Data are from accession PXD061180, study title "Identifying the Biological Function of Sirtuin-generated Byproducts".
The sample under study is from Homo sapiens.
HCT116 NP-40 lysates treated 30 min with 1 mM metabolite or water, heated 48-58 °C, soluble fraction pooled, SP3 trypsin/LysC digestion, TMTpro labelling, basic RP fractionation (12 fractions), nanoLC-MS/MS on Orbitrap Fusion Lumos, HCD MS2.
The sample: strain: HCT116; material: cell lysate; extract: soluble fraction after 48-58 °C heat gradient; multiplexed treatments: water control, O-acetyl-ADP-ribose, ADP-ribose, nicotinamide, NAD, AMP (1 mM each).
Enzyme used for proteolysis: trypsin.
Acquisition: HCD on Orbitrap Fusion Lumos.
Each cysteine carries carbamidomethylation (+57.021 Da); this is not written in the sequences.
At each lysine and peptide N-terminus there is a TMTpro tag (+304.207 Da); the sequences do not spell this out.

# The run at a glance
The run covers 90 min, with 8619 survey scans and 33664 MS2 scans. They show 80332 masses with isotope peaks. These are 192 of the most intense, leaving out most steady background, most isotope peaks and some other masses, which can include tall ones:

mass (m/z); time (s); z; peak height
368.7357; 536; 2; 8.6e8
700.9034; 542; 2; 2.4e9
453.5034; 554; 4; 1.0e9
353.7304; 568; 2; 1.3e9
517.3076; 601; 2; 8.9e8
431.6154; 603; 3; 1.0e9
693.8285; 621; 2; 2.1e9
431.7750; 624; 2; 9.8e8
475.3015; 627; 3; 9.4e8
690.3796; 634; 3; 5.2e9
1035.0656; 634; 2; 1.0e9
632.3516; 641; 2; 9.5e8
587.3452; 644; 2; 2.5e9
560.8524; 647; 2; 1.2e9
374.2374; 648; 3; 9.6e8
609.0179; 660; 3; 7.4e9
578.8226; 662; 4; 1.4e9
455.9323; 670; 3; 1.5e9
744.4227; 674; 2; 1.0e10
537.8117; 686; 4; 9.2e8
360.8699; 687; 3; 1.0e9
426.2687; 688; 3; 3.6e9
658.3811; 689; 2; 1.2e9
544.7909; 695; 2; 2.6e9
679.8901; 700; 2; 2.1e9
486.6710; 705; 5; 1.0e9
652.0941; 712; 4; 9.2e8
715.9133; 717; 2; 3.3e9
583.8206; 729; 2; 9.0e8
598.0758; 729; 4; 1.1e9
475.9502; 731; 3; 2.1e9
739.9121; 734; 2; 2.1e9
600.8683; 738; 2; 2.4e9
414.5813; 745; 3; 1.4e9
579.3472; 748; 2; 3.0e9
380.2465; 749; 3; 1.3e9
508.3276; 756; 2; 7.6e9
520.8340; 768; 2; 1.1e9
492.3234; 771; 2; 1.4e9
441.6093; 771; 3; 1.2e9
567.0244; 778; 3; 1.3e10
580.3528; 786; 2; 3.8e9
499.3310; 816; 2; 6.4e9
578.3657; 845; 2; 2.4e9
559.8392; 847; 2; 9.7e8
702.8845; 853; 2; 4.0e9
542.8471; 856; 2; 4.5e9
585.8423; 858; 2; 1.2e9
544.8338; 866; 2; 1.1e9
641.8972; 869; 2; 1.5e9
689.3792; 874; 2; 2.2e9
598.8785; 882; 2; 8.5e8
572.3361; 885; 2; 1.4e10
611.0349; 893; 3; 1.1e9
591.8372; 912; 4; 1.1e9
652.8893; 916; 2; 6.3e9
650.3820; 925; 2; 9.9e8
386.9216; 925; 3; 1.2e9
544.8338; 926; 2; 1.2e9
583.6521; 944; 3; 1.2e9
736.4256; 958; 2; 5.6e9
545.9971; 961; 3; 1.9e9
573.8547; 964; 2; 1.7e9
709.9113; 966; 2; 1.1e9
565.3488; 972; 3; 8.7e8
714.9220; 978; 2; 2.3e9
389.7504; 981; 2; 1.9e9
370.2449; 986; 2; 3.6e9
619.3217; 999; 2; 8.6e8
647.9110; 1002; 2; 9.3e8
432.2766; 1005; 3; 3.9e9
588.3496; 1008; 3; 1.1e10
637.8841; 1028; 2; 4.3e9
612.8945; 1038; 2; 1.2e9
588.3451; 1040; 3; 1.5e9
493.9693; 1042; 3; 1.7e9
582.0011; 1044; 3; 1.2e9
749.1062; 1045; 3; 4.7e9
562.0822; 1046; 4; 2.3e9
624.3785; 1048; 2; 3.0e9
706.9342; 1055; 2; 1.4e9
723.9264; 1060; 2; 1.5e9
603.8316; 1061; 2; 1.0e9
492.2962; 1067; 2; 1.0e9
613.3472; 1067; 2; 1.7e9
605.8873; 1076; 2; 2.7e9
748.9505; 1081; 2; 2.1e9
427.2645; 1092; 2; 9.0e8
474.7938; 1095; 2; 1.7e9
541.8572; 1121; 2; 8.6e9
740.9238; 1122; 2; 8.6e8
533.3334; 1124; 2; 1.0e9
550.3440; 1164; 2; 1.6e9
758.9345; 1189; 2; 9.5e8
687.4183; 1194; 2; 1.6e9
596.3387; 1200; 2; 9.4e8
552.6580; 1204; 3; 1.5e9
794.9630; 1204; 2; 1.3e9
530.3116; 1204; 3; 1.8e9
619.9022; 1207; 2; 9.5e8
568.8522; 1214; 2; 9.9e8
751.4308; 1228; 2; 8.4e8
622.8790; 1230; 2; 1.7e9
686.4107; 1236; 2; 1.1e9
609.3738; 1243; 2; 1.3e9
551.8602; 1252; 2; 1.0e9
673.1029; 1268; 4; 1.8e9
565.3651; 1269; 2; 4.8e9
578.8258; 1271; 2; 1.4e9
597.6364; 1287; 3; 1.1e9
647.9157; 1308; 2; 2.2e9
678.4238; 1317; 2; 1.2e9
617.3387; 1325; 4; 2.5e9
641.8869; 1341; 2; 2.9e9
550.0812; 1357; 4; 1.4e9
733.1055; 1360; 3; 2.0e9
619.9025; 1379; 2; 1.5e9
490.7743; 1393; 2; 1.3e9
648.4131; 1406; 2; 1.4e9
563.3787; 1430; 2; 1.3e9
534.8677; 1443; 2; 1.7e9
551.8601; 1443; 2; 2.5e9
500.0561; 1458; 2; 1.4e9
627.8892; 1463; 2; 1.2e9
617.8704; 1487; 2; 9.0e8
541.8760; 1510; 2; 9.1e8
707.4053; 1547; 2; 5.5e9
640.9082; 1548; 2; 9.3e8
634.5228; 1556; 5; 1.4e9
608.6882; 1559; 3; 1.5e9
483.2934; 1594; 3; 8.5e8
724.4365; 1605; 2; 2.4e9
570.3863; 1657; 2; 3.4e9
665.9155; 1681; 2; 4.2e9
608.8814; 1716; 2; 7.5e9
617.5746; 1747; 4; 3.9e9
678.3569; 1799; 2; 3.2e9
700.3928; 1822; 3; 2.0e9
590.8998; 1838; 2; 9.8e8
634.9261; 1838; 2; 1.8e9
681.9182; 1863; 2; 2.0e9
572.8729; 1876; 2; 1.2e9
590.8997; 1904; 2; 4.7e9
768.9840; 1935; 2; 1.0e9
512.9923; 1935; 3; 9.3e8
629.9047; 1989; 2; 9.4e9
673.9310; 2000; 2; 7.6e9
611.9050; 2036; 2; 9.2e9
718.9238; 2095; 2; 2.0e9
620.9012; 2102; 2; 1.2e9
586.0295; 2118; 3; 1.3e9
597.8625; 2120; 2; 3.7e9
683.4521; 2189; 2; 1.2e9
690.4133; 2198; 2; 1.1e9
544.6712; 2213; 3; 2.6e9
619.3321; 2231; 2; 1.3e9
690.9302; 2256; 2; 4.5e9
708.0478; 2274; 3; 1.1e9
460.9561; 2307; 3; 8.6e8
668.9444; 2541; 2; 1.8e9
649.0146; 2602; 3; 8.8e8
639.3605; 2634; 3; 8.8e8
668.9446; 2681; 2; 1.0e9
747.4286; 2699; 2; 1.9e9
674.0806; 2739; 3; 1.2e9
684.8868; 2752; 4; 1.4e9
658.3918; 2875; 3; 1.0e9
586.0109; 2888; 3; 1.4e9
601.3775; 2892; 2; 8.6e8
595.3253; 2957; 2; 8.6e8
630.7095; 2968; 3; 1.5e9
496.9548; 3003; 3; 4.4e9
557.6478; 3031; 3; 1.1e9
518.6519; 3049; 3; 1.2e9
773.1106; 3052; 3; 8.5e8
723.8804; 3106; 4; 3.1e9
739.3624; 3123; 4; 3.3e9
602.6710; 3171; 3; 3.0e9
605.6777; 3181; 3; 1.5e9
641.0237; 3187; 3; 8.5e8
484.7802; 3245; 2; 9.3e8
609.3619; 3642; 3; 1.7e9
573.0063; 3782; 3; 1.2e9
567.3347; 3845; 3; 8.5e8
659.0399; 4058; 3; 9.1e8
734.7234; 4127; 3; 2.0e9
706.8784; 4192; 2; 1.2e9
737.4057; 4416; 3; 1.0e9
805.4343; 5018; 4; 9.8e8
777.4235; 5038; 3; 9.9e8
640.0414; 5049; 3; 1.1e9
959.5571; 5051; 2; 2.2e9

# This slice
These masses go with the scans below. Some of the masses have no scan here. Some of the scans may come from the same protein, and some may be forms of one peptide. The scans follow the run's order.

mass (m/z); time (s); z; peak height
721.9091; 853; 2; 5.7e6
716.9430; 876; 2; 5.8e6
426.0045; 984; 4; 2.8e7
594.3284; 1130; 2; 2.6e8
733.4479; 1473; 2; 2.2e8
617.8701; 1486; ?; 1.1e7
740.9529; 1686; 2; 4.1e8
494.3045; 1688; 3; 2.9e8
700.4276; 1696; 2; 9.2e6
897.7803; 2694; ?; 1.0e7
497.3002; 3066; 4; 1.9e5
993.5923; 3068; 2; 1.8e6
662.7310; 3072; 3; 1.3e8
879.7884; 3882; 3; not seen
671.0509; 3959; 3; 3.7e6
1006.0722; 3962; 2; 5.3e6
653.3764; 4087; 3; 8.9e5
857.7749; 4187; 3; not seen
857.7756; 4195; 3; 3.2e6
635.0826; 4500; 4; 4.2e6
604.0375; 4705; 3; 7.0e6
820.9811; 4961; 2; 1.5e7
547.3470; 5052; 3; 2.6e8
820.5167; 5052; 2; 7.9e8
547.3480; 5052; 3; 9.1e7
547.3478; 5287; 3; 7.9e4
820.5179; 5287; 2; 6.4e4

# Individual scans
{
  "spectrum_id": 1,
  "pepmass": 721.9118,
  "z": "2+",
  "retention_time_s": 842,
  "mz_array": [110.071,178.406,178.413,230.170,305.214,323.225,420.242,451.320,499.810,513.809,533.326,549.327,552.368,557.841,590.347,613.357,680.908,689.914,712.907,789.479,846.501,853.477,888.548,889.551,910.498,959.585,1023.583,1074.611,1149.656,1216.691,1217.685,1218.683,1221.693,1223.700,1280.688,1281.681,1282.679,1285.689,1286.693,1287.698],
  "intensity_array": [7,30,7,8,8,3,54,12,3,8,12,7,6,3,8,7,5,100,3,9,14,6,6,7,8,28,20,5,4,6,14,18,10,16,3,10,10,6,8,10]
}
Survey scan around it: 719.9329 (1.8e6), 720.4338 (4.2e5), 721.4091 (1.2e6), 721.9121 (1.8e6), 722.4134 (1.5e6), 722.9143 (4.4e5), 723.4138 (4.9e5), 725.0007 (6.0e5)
Peaks accounted for:
* 451.320 = y1 +K
* 552.368 = y2 +T
* 853.477 = y5 +PGM[Oxidation]
* 910.498 = y6 +G
* 1023.583 = y7 +L
* 420.242 = b1 +N[Deamidated]
* 533.326 = b2 +L
* 590.347 = b3 +G
* 789.479 = y5-64
* 846.501 = y6-64
* 959.585 = y7-64
* 689.914 = precursor-64(2+)
* 712.907 = precursor-18(2+)
* 305.214 = tag ion
Peptide: N[Deamidated]LGPGM[Oxidation]TK (0.85); or N[Deamidated]LGP[Oxidation]GMTK (0.10)
From: Vinculin (VCL, P18206)

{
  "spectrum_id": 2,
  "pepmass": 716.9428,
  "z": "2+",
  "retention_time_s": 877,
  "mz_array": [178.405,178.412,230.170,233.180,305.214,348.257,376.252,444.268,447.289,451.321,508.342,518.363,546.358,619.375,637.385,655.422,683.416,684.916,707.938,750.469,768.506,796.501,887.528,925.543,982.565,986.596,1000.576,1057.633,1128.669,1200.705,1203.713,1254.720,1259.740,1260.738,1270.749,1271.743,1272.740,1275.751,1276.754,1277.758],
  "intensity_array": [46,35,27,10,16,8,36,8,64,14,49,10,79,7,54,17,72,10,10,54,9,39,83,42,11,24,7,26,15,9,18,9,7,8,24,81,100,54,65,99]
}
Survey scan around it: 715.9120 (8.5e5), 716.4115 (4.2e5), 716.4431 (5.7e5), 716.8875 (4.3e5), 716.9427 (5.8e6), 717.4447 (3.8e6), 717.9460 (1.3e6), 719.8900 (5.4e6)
Peaks accounted for:
* 451.321 = y1 +K
* 508.342 = y2 +G
* 637.385 = y3 +E
* 750.469 = y4 +L
* 887.528 = y5 +H
* 444.268 = y5(2+)
* 986.596 = y6 +V
* 1057.633 = y7 +A
* 376.252 = b1 +A
* 447.289 = b2 +A
* 546.358 = b3 +V
* 683.416 = b4 +H
* 796.501 = b5 +L
* 925.543 = b6 +E
* 982.565 = b7 +G
* 619.375 = y3-18
* 348.257 = a1
* 518.363 = a3
* 655.422 = a4
* 768.506 = a5
* 707.938 = precursor-18(2+)
* 305.214 = tag ion
Peptide: AAVHLEGK (0.99)
From: Vinculin (VCL, P18206)

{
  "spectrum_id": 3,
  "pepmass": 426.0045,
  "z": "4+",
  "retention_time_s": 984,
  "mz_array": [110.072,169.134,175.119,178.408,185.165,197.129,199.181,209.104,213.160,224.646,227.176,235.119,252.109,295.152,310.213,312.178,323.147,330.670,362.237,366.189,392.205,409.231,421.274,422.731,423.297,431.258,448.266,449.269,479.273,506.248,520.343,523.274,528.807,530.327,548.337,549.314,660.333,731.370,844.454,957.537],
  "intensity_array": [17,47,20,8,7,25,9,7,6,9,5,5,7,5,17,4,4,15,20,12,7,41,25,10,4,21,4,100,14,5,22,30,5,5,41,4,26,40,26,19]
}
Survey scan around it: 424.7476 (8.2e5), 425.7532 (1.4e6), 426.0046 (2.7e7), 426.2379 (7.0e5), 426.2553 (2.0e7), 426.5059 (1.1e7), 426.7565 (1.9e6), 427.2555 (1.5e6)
Peaks accounted for:
* 175.119 = y1 +R
* 312.178 = y2 +H
* 409.231 = y3 +P
* 523.274 = y4 +N
* 660.333 = y5 +H
* 330.670 = y5(2+)
* 731.370 = y6 +A
* 366.189 = y6(2+)
* 844.454 = y7 +L
* 422.731 = y7(2+)
* 957.537 = y8 +L
* 479.273 = y8(2+)
* 528.807 = y9(2+) +V
* 362.237 = b1 +G
* 449.269 = b2 +S
* 548.337 = b3 +V
* 295.152 = y2-17
* 392.205 = y3-17
* 506.248 = y4-17
* 431.258 = b2-18
* 530.327 = b3-18
* 421.274 = a2
* 520.343 = a3
* 169.134 = internal VP-28
* 185.165 = internal VL-28
* 197.129 = internal VP
* 199.181 = internal LL-28
* 209.104 = internal AH
* 213.160 = internal VL
* 227.176 = internal LL
* 235.119 = internal PH
* 252.109 = internal HN
* 310.213 = internal PVL
* 323.147 = internal AHN
* 423.297 = internal PVLL
* 110.072 = Imm-H
Peptide: GSVPVLLAHNPHR (0.99)
From: Neutral alpha-glucosidase AB (GANAB, Q14697)

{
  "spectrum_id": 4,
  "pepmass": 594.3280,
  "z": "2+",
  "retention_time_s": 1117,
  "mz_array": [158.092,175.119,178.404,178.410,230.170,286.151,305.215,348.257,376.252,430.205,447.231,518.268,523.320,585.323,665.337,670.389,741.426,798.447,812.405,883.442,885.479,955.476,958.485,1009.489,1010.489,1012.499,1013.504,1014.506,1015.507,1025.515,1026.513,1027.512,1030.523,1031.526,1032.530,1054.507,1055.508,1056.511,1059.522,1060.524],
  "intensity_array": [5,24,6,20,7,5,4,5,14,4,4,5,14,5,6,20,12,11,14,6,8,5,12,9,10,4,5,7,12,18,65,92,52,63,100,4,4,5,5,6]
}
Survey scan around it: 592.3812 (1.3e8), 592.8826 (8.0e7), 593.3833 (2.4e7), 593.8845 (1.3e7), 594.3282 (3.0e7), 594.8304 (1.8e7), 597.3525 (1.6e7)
Peaks accounted for:
* 175.119 = y1 +R
* 447.231 = y4 +GSQ
* 518.268 = y5 +A
* 665.337 = y6 +F
* 812.405 = y7 +F
* 376.252 = b1 +A
* 523.320 = b2 +F
* 670.389 = b3 +F
* 741.426 = b4 +A
* 798.447 = b5 +G
* 885.479 = b6 +S
* 158.092 = y1-17
* 286.151 = y2-17
* 430.205 = y4-17
* 348.257 = a1
* 585.323 = precursor-18(2+)
* 305.215 = tag ion
Peptide: AFFAGSQR (0.99)
From: Neutral alpha-glucosidase AB (GANAB, Q14697)

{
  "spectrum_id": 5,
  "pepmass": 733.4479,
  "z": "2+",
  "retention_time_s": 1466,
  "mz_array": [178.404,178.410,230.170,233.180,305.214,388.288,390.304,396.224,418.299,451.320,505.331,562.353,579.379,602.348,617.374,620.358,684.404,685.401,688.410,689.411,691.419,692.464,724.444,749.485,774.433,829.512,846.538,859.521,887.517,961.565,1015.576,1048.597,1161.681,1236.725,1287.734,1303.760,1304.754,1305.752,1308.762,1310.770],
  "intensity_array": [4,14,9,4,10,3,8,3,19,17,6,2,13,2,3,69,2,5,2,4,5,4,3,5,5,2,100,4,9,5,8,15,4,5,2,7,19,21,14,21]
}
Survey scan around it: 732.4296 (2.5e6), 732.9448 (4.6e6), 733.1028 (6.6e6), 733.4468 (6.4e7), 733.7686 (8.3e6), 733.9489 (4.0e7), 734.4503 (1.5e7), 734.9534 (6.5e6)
Peaks accounted for:
* 451.320 = y1 +K
* 579.379 = y2 +Q
* 692.464 = y3 +L
* 749.485 = y4 +G
* 846.538 = y5 +P
* 961.565 = y6 +D
* 1048.597 = y7 +S
* 418.299 = b1 +I
* 505.331 = b2 +S
* 620.358 = b3 +D
* 774.433 = b5 +PG
* 887.517 = b6 +L
* 1015.576 = b7 +Q
* 562.353 = y2-17
* 829.512 = y5-17
* 602.348 = b3-18
* 390.304 = a1
* 859.521 = a6
* 724.444 = precursor-18(2+)
* 396.224 = internal PGLQ
* 305.214 = tag ion
Peptide: ISDPGLQK (0.99)
From: Vinculin (VCL, P18206)

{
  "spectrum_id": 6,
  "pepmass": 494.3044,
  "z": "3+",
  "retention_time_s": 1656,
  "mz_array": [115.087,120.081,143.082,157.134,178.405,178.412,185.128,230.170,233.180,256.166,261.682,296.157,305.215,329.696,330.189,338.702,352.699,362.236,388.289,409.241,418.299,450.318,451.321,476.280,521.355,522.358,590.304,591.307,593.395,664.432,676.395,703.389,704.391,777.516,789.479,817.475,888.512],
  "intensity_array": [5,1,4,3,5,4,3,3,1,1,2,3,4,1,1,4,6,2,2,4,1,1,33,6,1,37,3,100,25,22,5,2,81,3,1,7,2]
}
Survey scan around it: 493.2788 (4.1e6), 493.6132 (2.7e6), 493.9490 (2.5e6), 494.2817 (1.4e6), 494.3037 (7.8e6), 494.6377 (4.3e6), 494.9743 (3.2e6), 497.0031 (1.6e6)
Peaks accounted for:
* 451.321 = y1 +K
* 522.358 = y2 +A
* 261.682 = y2(2+)
* 593.395 = y3 +A
* 664.432 = y4 +A
* 777.516 = y5 +I
* 362.236 = b1 +G
* 476.280 = b2 +N
* 591.307 = b3 +D
* 704.391 = b4 +I
* 817.475 = b5 +I
* 888.512 = b6 +A
* 676.395 = a4
* 789.479 = a5
* 115.087 = internal AA-28
* 143.082 = internal AA
* 157.134 = internal IA-28
* 185.128 = internal IA
* 256.166 = internal IAA
* 305.215 = tag ion
Peptide: GNDIIAAAK (0.99)
From: Vinculin (VCL, P18206)

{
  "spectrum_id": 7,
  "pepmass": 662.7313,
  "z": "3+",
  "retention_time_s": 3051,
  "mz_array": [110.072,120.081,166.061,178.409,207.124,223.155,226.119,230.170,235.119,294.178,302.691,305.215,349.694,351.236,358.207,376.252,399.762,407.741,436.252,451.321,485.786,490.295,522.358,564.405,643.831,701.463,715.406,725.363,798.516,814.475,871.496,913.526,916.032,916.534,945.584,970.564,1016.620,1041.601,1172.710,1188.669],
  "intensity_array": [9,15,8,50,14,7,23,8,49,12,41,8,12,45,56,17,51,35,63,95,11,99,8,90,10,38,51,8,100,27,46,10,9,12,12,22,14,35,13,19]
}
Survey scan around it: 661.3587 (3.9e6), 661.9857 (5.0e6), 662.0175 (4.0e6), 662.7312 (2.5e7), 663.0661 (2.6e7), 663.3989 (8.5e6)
Peaks accounted for:
* 451.321 = y1 +K
* 564.405 = y2 +I
* 701.463 = y3 +H
* 351.236 = y3(2+)
* 798.516 = y4 +P
* 399.762 = y4(2+)
* 945.584 = y5 +F
* 1016.620 = y6 +A
* 1172.710 = y8 +GV
* 376.252 = b1 +A
* 490.295 = b2 +N
* 715.406 = b4 +PQ
* 814.475 = b5 +V
* 871.496 = b6 +G
* 970.564 = b7 +V
* 1041.601 = b8 +A
* 1188.669 = b9 +F
* 207.124 = internal PH-28
* 226.119 = internal PQ
* 235.119 = internal PH
* 110.072 = Imm-H
* 120.081 = Imm-F
* 305.215 = tag ion
Peptide: ANPQVGVAFPHIK (0.99)
From: X-ray repair cross-complementing protein 5 (XRCC5, P13010)

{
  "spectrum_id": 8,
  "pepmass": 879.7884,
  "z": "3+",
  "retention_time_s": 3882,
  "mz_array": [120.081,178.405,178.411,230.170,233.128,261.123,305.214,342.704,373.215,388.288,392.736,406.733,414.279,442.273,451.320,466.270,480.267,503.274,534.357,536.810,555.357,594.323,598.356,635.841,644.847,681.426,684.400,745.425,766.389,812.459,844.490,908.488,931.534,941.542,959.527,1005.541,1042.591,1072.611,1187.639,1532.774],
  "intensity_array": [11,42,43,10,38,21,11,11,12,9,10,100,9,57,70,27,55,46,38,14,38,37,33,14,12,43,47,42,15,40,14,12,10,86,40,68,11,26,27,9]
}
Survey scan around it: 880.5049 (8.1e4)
Peaks accounted for:
* 451.320 = y1 +K
* 598.356 = y2 +M[Oxidation]
* 745.425 = y3 +F
* 373.215 = y3(2+)
* 908.488 = y4 +Y
* 1005.541 = y5 +P
* 503.274 = y5(2+)
* 442.273 = b1 +H
* 555.357 = b2 +I
* 684.400 = b3 +E
* 342.704 = b3(2+)
* 812.459 = b4 +Q
* 406.733 = b4(2+)
* 959.527 = b5 +F
* 480.267 = b5(2+)
* 1072.611 = b6 +L
* 536.810 = b6(2+)
* 1187.639 = b7 +D
* 594.323 = b7(2+)
* 644.847 = b8(2+) +T
* 766.389 = b10(2+) +NE
* 534.357 = y2-64
* 681.426 = y3-64
* 844.490 = y4-64
* 941.542 = y5-64
* 1042.591 = y6-64
* 635.841 = b8-18(2+)
* 414.279 = a1
* 931.534 = a5
* 233.128 = internal PY-28
* 261.123 = internal PY
* 120.081 = Imm-F
* 305.214 = tag ion
Peptide: HIEQFLDTNETPYFM[Oxidation]K (0.99)
From: X-ray repair cross-complementing protein 5 (XRCC5, P13010)

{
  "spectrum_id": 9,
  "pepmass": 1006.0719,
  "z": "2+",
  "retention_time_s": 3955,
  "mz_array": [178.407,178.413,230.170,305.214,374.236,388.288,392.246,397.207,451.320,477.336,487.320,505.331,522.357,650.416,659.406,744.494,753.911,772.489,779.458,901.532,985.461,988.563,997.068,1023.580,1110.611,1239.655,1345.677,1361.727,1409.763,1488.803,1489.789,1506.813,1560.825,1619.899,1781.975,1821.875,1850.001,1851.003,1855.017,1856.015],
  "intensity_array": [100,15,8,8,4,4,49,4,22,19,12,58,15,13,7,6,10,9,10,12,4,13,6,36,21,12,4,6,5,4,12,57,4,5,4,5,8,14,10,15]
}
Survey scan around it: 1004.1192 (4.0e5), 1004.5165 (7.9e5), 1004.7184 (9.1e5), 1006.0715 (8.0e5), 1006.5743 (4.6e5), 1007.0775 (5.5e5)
Peaks accounted for:
* 451.320 = y1 +K
* 522.357 = y2 +A
* 650.416 = y3 +Q
* 779.458 = y4 +E
* 1023.580 = y6 +PF
* 1110.611 = y7 +S
* 1239.655 = y8 +E
* 1409.763 = y10 +GI
* 1506.813 = y11 +P
* 753.911 = y11(2+)
* 1619.899 = y12 +I
* 392.246 = b1 +S
* 505.331 = b2 +I
* 659.406 = b4 +PG
* 772.489 = b5 +I
* 901.532 = b6 +E
* 988.563 = b7 +S
* 1361.727 = b10 +PFE
* 1489.789 = b11 +Q
* 1560.825 = b12 +A
* 1488.803 = y11-18
* 487.320 = b2-18
* 477.336 = a2
* 744.494 = a5
* 997.068 = precursor-18(2+)
* 397.207 = internal PGIE
* 305.214 = tag ion
Peptide: SIPGIESPFEQAK (0.99)
From: X-ray repair cross-complementing protein 5 (XRCC5, P13010)

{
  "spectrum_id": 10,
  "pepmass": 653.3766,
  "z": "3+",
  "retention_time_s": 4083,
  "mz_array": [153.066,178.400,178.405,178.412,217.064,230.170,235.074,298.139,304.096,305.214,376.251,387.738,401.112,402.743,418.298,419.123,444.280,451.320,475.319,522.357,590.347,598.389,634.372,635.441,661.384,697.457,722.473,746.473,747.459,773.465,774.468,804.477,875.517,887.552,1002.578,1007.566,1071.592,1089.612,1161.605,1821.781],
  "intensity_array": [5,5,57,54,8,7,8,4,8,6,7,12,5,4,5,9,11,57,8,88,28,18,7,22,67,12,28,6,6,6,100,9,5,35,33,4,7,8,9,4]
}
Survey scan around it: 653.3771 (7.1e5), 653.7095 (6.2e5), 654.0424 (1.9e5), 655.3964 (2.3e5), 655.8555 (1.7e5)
Peaks accounted for:
* 451.320 = y1 +K
* 522.357 = y2 +A
* 635.441 = y3 +L
* 722.473 = y4 +S
* 376.251 = b1 +A
* 475.319 = b2 +V
* 590.347 = b3 +D
* 661.384 = b4 +A
* 774.468 = b5 +L
* 887.552 = b6 +I
* 1002.578 = b7 +D
* 1089.612 = b8 +S
* 1007.566 = y7-64
* 1071.592 = b8-18
* 746.473 = a5
* 217.064 = internal SM[Oxidation]-18
* 235.074 = internal SM[Oxidation]
* 305.214 = tag ion
Peptide: AVDALIDSM[Oxidation]SLAK (0.99)
From: X-ray repair cross-complementing protein 5 (XRCC5, P13010)

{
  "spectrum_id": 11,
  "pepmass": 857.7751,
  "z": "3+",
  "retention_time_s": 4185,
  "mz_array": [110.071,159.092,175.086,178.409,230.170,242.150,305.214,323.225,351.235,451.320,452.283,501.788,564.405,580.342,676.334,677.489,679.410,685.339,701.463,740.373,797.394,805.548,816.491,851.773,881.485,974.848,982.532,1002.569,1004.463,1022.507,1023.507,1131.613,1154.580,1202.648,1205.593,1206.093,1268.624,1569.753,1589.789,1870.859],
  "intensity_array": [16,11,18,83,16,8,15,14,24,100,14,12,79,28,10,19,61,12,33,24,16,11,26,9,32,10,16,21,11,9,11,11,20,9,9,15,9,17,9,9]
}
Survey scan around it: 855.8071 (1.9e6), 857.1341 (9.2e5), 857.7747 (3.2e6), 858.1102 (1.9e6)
Peaks accounted for:
* 451.320 = y1 +K
* 564.405 = y2 +L
* 701.463 = y3 +H
* 351.235 = y3(2+)
* 816.491 = y4 +D
* 1002.569 = y5 +W
* 501.788 = y5(2+)
* 1131.613 = y6 +E
* 1202.648 = y7 +A
* 1589.789 = y11
* 452.283 = b1 +F
* 580.342 = b3 +GA
* 679.410 = b4 +V
* 881.485 = b5 +W[Oxidation]
* 982.532 = b6 +T
* 1154.580 = b8 +GD
* 1268.624 = b9 +N
* 1569.753 = b12 +TAE
* 1870.859 = b14 +WD
* 1004.463 = b15(2+) +H
* 1023.507 = y15-17(2+)
* 851.773 = precursor-18(3+)
* 110.071 = Imm-H
* 159.092 = Imm-W
* 305.214 = tag ion
Peptide: FGAVW[Oxidation]TGDNTAEWDHLK (0.90)
From: Neutral alpha-glucosidase AB (GANAB, Q14697)

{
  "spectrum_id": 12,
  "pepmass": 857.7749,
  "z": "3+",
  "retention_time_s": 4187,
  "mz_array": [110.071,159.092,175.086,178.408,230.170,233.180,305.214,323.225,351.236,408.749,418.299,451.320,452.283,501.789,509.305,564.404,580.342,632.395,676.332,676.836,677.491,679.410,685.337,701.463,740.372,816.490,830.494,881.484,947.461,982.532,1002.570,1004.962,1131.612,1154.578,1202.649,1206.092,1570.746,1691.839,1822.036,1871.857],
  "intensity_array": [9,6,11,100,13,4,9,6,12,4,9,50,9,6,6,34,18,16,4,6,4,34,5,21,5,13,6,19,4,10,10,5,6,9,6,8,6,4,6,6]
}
Same precursor as scan 11 and at about the same time. Recurring here: scan 11's y2, y3, y3(2+), y4, y5, y5(2+), y6 and y7.
Peaks accounted for:
* 451.320 = y1 +K
* 564.404 = y2 +L
* 701.463 = y3 +H
* 351.236 = y3(2+)
* 816.490 = y4 +D
* 408.749 = y4(2+)
* 1002.570 = y5 +W
* 501.789 = y5(2+)
* 1131.612 = y6 +E
* 1202.649 = y7 +A
* 452.283 = b1 +F
* 509.305 = b2 +G
* 580.342 = b3 +A
* 679.410 = b4 +V
* 881.484 = b5 +W[Oxidation]
* 982.532 = b6 +T
* 1154.578 = b8 +GD
* 110.071 = Imm-H
* 159.092 = Imm-W
* 305.214 = tag ion
Peptide: FGAVW[Oxidation]TGDNTAEWDHLK (0.90)
From: Neutral alpha-glucosidase AB (GANAB, Q14697)

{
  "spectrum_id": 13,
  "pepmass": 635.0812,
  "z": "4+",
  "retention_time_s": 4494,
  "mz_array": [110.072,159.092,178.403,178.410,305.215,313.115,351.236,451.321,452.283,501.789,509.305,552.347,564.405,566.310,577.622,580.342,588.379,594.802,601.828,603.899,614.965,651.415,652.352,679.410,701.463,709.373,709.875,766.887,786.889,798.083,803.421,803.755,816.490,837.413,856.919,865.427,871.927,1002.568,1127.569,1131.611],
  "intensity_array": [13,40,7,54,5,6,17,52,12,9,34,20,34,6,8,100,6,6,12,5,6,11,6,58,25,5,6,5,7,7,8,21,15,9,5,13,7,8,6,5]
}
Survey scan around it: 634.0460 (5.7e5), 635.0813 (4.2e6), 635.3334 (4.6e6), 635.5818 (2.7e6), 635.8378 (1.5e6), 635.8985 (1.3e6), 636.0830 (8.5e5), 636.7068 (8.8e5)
Relative to scan 12, this peptide measures about 34.01 Da lighter. Recurring here: that scan's y1, y2, y3, y3(2+), y4, y5, y5(2+) and y6.
Peaks accounted for:
* 451.321 = y1 +K
* 564.405 = y2 +L
* 701.463 = y3 +H
* 351.236 = y3(2+)
* 816.490 = y4 +D
* 1002.568 = y5 +W
* 501.789 = y5(2+)
* 1131.611 = y6 +E
* 566.310 = y6(2+)
* 601.828 = y7(2+) +A
* 652.352 = y8(2+) +T
* 709.373 = y9(2+) +N
* 766.887 = y10(2+) +D
* 452.283 = b1 +F
* 509.305 = b2 +G
* 580.342 = b3 +A
* 679.410 = b4 +V
* 786.889 = y11-17(2+)
* 552.347 = a3
* 651.415 = a4
* 110.072 = Imm-H
* 159.092 = Imm-W
* 305.215 = tag ion
* 709.875 = y9(2+) M+1
Peptide: FGAVWT[Dehydrated]GDNTAEWDHLK (0.70); or FGAVWTGD[Dehydrated]NTAEWDHLK (0.15); or other (0.15)
From: Neutral alpha-glucosidase AB (GANAB, Q14697)

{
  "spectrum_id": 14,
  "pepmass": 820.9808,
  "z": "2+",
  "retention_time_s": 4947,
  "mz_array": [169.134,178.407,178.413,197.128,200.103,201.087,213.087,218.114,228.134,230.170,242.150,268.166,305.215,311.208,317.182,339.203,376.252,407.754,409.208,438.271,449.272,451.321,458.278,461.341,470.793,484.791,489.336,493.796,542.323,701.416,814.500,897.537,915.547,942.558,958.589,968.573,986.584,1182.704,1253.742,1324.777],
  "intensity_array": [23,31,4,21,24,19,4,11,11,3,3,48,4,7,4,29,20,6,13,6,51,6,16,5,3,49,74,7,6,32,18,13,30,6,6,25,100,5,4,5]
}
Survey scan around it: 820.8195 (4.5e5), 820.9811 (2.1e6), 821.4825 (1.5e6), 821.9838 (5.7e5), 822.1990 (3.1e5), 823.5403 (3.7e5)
Peaks accounted for:
* 218.114 = y2 +QA
* 317.182 = y3 +V
* 376.252 = b1 +A
* 489.336 = b2 +I
* 701.416 = b4 +PD
* 814.500 = b5 +L
* 915.547 = b6 +T
* 986.584 = b7 +A
* 1182.704 = b9 +PV
* 1253.742 = b10 +A
* 1324.777 = b11 +A
* 200.103 = y2-18
* 201.087 = y2-17
* 897.537 = b6-18
* 968.573 = b7-18
* 461.341 = a2
* 958.589 = a7
* 169.134 = internal PV-28
* 197.128 = internal PV
* 213.087 = internal PD
* 228.134 = internal VQ
* 242.150 = internal VAA
* 268.166 = internal APV
* 339.203 = internal APVA
* 438.271 = internal PVAAV
* 305.215 = tag ion
Peptide: AIPDLTAPVAAVQA (0.99)
From: Vinculin (VCL, P18206)

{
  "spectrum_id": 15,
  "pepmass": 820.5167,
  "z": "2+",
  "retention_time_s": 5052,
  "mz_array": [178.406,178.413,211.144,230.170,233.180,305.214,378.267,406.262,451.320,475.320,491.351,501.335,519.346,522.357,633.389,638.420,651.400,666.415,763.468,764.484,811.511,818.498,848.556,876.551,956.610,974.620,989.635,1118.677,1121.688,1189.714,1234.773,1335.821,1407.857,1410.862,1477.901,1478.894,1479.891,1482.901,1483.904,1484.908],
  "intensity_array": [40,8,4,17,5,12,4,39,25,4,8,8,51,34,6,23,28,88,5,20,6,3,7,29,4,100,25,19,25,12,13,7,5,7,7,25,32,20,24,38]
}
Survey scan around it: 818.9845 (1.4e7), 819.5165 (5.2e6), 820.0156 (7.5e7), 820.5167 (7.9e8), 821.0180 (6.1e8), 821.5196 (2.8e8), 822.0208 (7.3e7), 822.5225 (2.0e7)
Peaks accounted for:
* 451.320 = y1 +K
* 522.357 = y2 +A
* 651.400 = y3 +E
* 764.484 = y4 +I
* 974.620 = y6 +PL
* 1121.688 = y7 +F
* 1234.773 = y8 +L
* 406.262 = b1 +T
* 519.346 = b2 +L
* 666.415 = b3 +F
* 763.468 = b4 +P
* 876.551 = b5 +L
* 989.635 = b6 +I
* 1118.677 = b7 +E
* 1189.714 = b8 +A
* 633.389 = y3-18
* 956.610 = y6-18
* 501.335 = b2-18
* 378.267 = a1
* 491.351 = a2
* 638.420 = a3
* 848.556 = a5
* 811.511 = precursor-18(2+)
* 211.144 = internal PL
* 305.214 = tag ion
Peptide: TLFPLIEAK (0.99)
From: X-ray repair cross-complementing protein 5 (XRCC5, P13010)

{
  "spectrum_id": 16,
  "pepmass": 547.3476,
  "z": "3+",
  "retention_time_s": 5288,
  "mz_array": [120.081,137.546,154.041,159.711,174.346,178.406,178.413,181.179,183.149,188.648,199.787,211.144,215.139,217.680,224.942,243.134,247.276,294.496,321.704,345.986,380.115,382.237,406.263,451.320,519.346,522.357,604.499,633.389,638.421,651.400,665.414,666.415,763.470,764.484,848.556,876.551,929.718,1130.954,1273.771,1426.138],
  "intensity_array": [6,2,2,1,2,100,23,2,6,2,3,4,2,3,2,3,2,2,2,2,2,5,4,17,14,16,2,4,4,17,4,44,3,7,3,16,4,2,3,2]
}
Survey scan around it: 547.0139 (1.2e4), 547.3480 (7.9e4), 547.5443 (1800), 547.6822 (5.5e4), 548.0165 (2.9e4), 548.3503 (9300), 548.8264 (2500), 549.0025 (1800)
Same neutral mass as scan 15, in a different charge state, but 4 min later. The peaks in common include that scan's b2, b3, b4, b5, y1, y2, y3 and y4.
Peaks accounted for:
* 451.320 = y1 +K
* 522.357 = y2 +A
* 651.400 = y3 +E
* 764.484 = y4 +I
* 406.263 = b1 +T
* 519.346 = b2 +L
* 666.415 = b3 +F
* 763.470 = b4 +P
* 876.551 = b5 +L
* 633.389 = y3-18
* 638.421 = a3
* 848.556 = a5
* 183.149 = internal PL-28
* 211.144 = internal PL
* 215.139 = internal IE-28
* 243.134 = internal IE
* 120.081 = Imm-F
Peptide: TLFPLIEAK (0.99)
From: X-ray repair cross-complementing protein 5 (XRCC5, P13010)

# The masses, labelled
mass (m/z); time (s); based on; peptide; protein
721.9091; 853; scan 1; N[Deamidated]LGPGM[Oxidation]TK (site uncertain); VCL
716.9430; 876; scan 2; AAVHLEGK; VCL
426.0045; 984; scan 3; GSVPVLLAHNPHR; GANAB
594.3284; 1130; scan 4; AFFAGSQR; GANAB
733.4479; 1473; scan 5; ISDPGLQK; VCL
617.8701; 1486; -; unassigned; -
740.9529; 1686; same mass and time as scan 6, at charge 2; GNDIIAAAK; VCL
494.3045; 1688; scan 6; GNDIIAAAK; VCL
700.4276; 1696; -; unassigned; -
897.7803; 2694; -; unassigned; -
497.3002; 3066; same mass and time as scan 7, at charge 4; ANPQVGVAFPHIK; XRCC5
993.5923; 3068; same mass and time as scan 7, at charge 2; ANPQVGVAFPHIK; XRCC5
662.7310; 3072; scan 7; ANPQVGVAFPHIK; XRCC5
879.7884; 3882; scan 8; HIEQFLDTNETPYFM[Oxidation]K; XRCC5
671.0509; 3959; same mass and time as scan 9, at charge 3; SIPGIESPFEQAK; XRCC5
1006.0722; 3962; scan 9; SIPGIESPFEQAK; XRCC5
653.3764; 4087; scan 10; AVDALIDSM[Oxidation]SLAK; XRCC5
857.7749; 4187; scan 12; FGAVW[Oxidation]TGDNTAEWDHLK; GANAB
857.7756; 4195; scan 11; FGAVW[Oxidation]TGDNTAEWDHLK; GANAB
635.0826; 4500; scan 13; FGAVWT[Dehydrated]GDNTAEWDHLK (site uncertain); GANAB
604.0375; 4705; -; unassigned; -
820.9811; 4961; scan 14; AIPDLTAPVAAVQA; VCL
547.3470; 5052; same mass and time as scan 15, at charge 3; TLFPLIEAK; XRCC5
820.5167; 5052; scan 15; TLFPLIEAK; XRCC5
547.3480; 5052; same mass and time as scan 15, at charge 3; TLFPLIEAK; XRCC5
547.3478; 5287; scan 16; TLFPLIEAK; XRCC5
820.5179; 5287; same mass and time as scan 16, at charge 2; TLFPLIEAK; XRCC5

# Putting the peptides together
- Scans 1, 2, 5, 6 and 14: 5 peptides of Vinculin (VCL, P18206). These scans cover residues 36-49, 163-170, 489-496, 808-815 and 984-992 of its 1134 residues.
- Scans 3, 4, 11, 12 and 13: 3 peptides of Neutral alpha-glucosidase AB (GANAB, Q14697). These scans cover residues 297-309 and 603-627 of its 944 residues.
- Scans 7, 8, 9, 10, 15 and 16: 5 peptides of X-ray repair cross-complementing protein 5 (XRCC5, P13010). These scans cover residues 23-35, 401-413, 453-465, 535-543 and 619-634 of its 732 residues.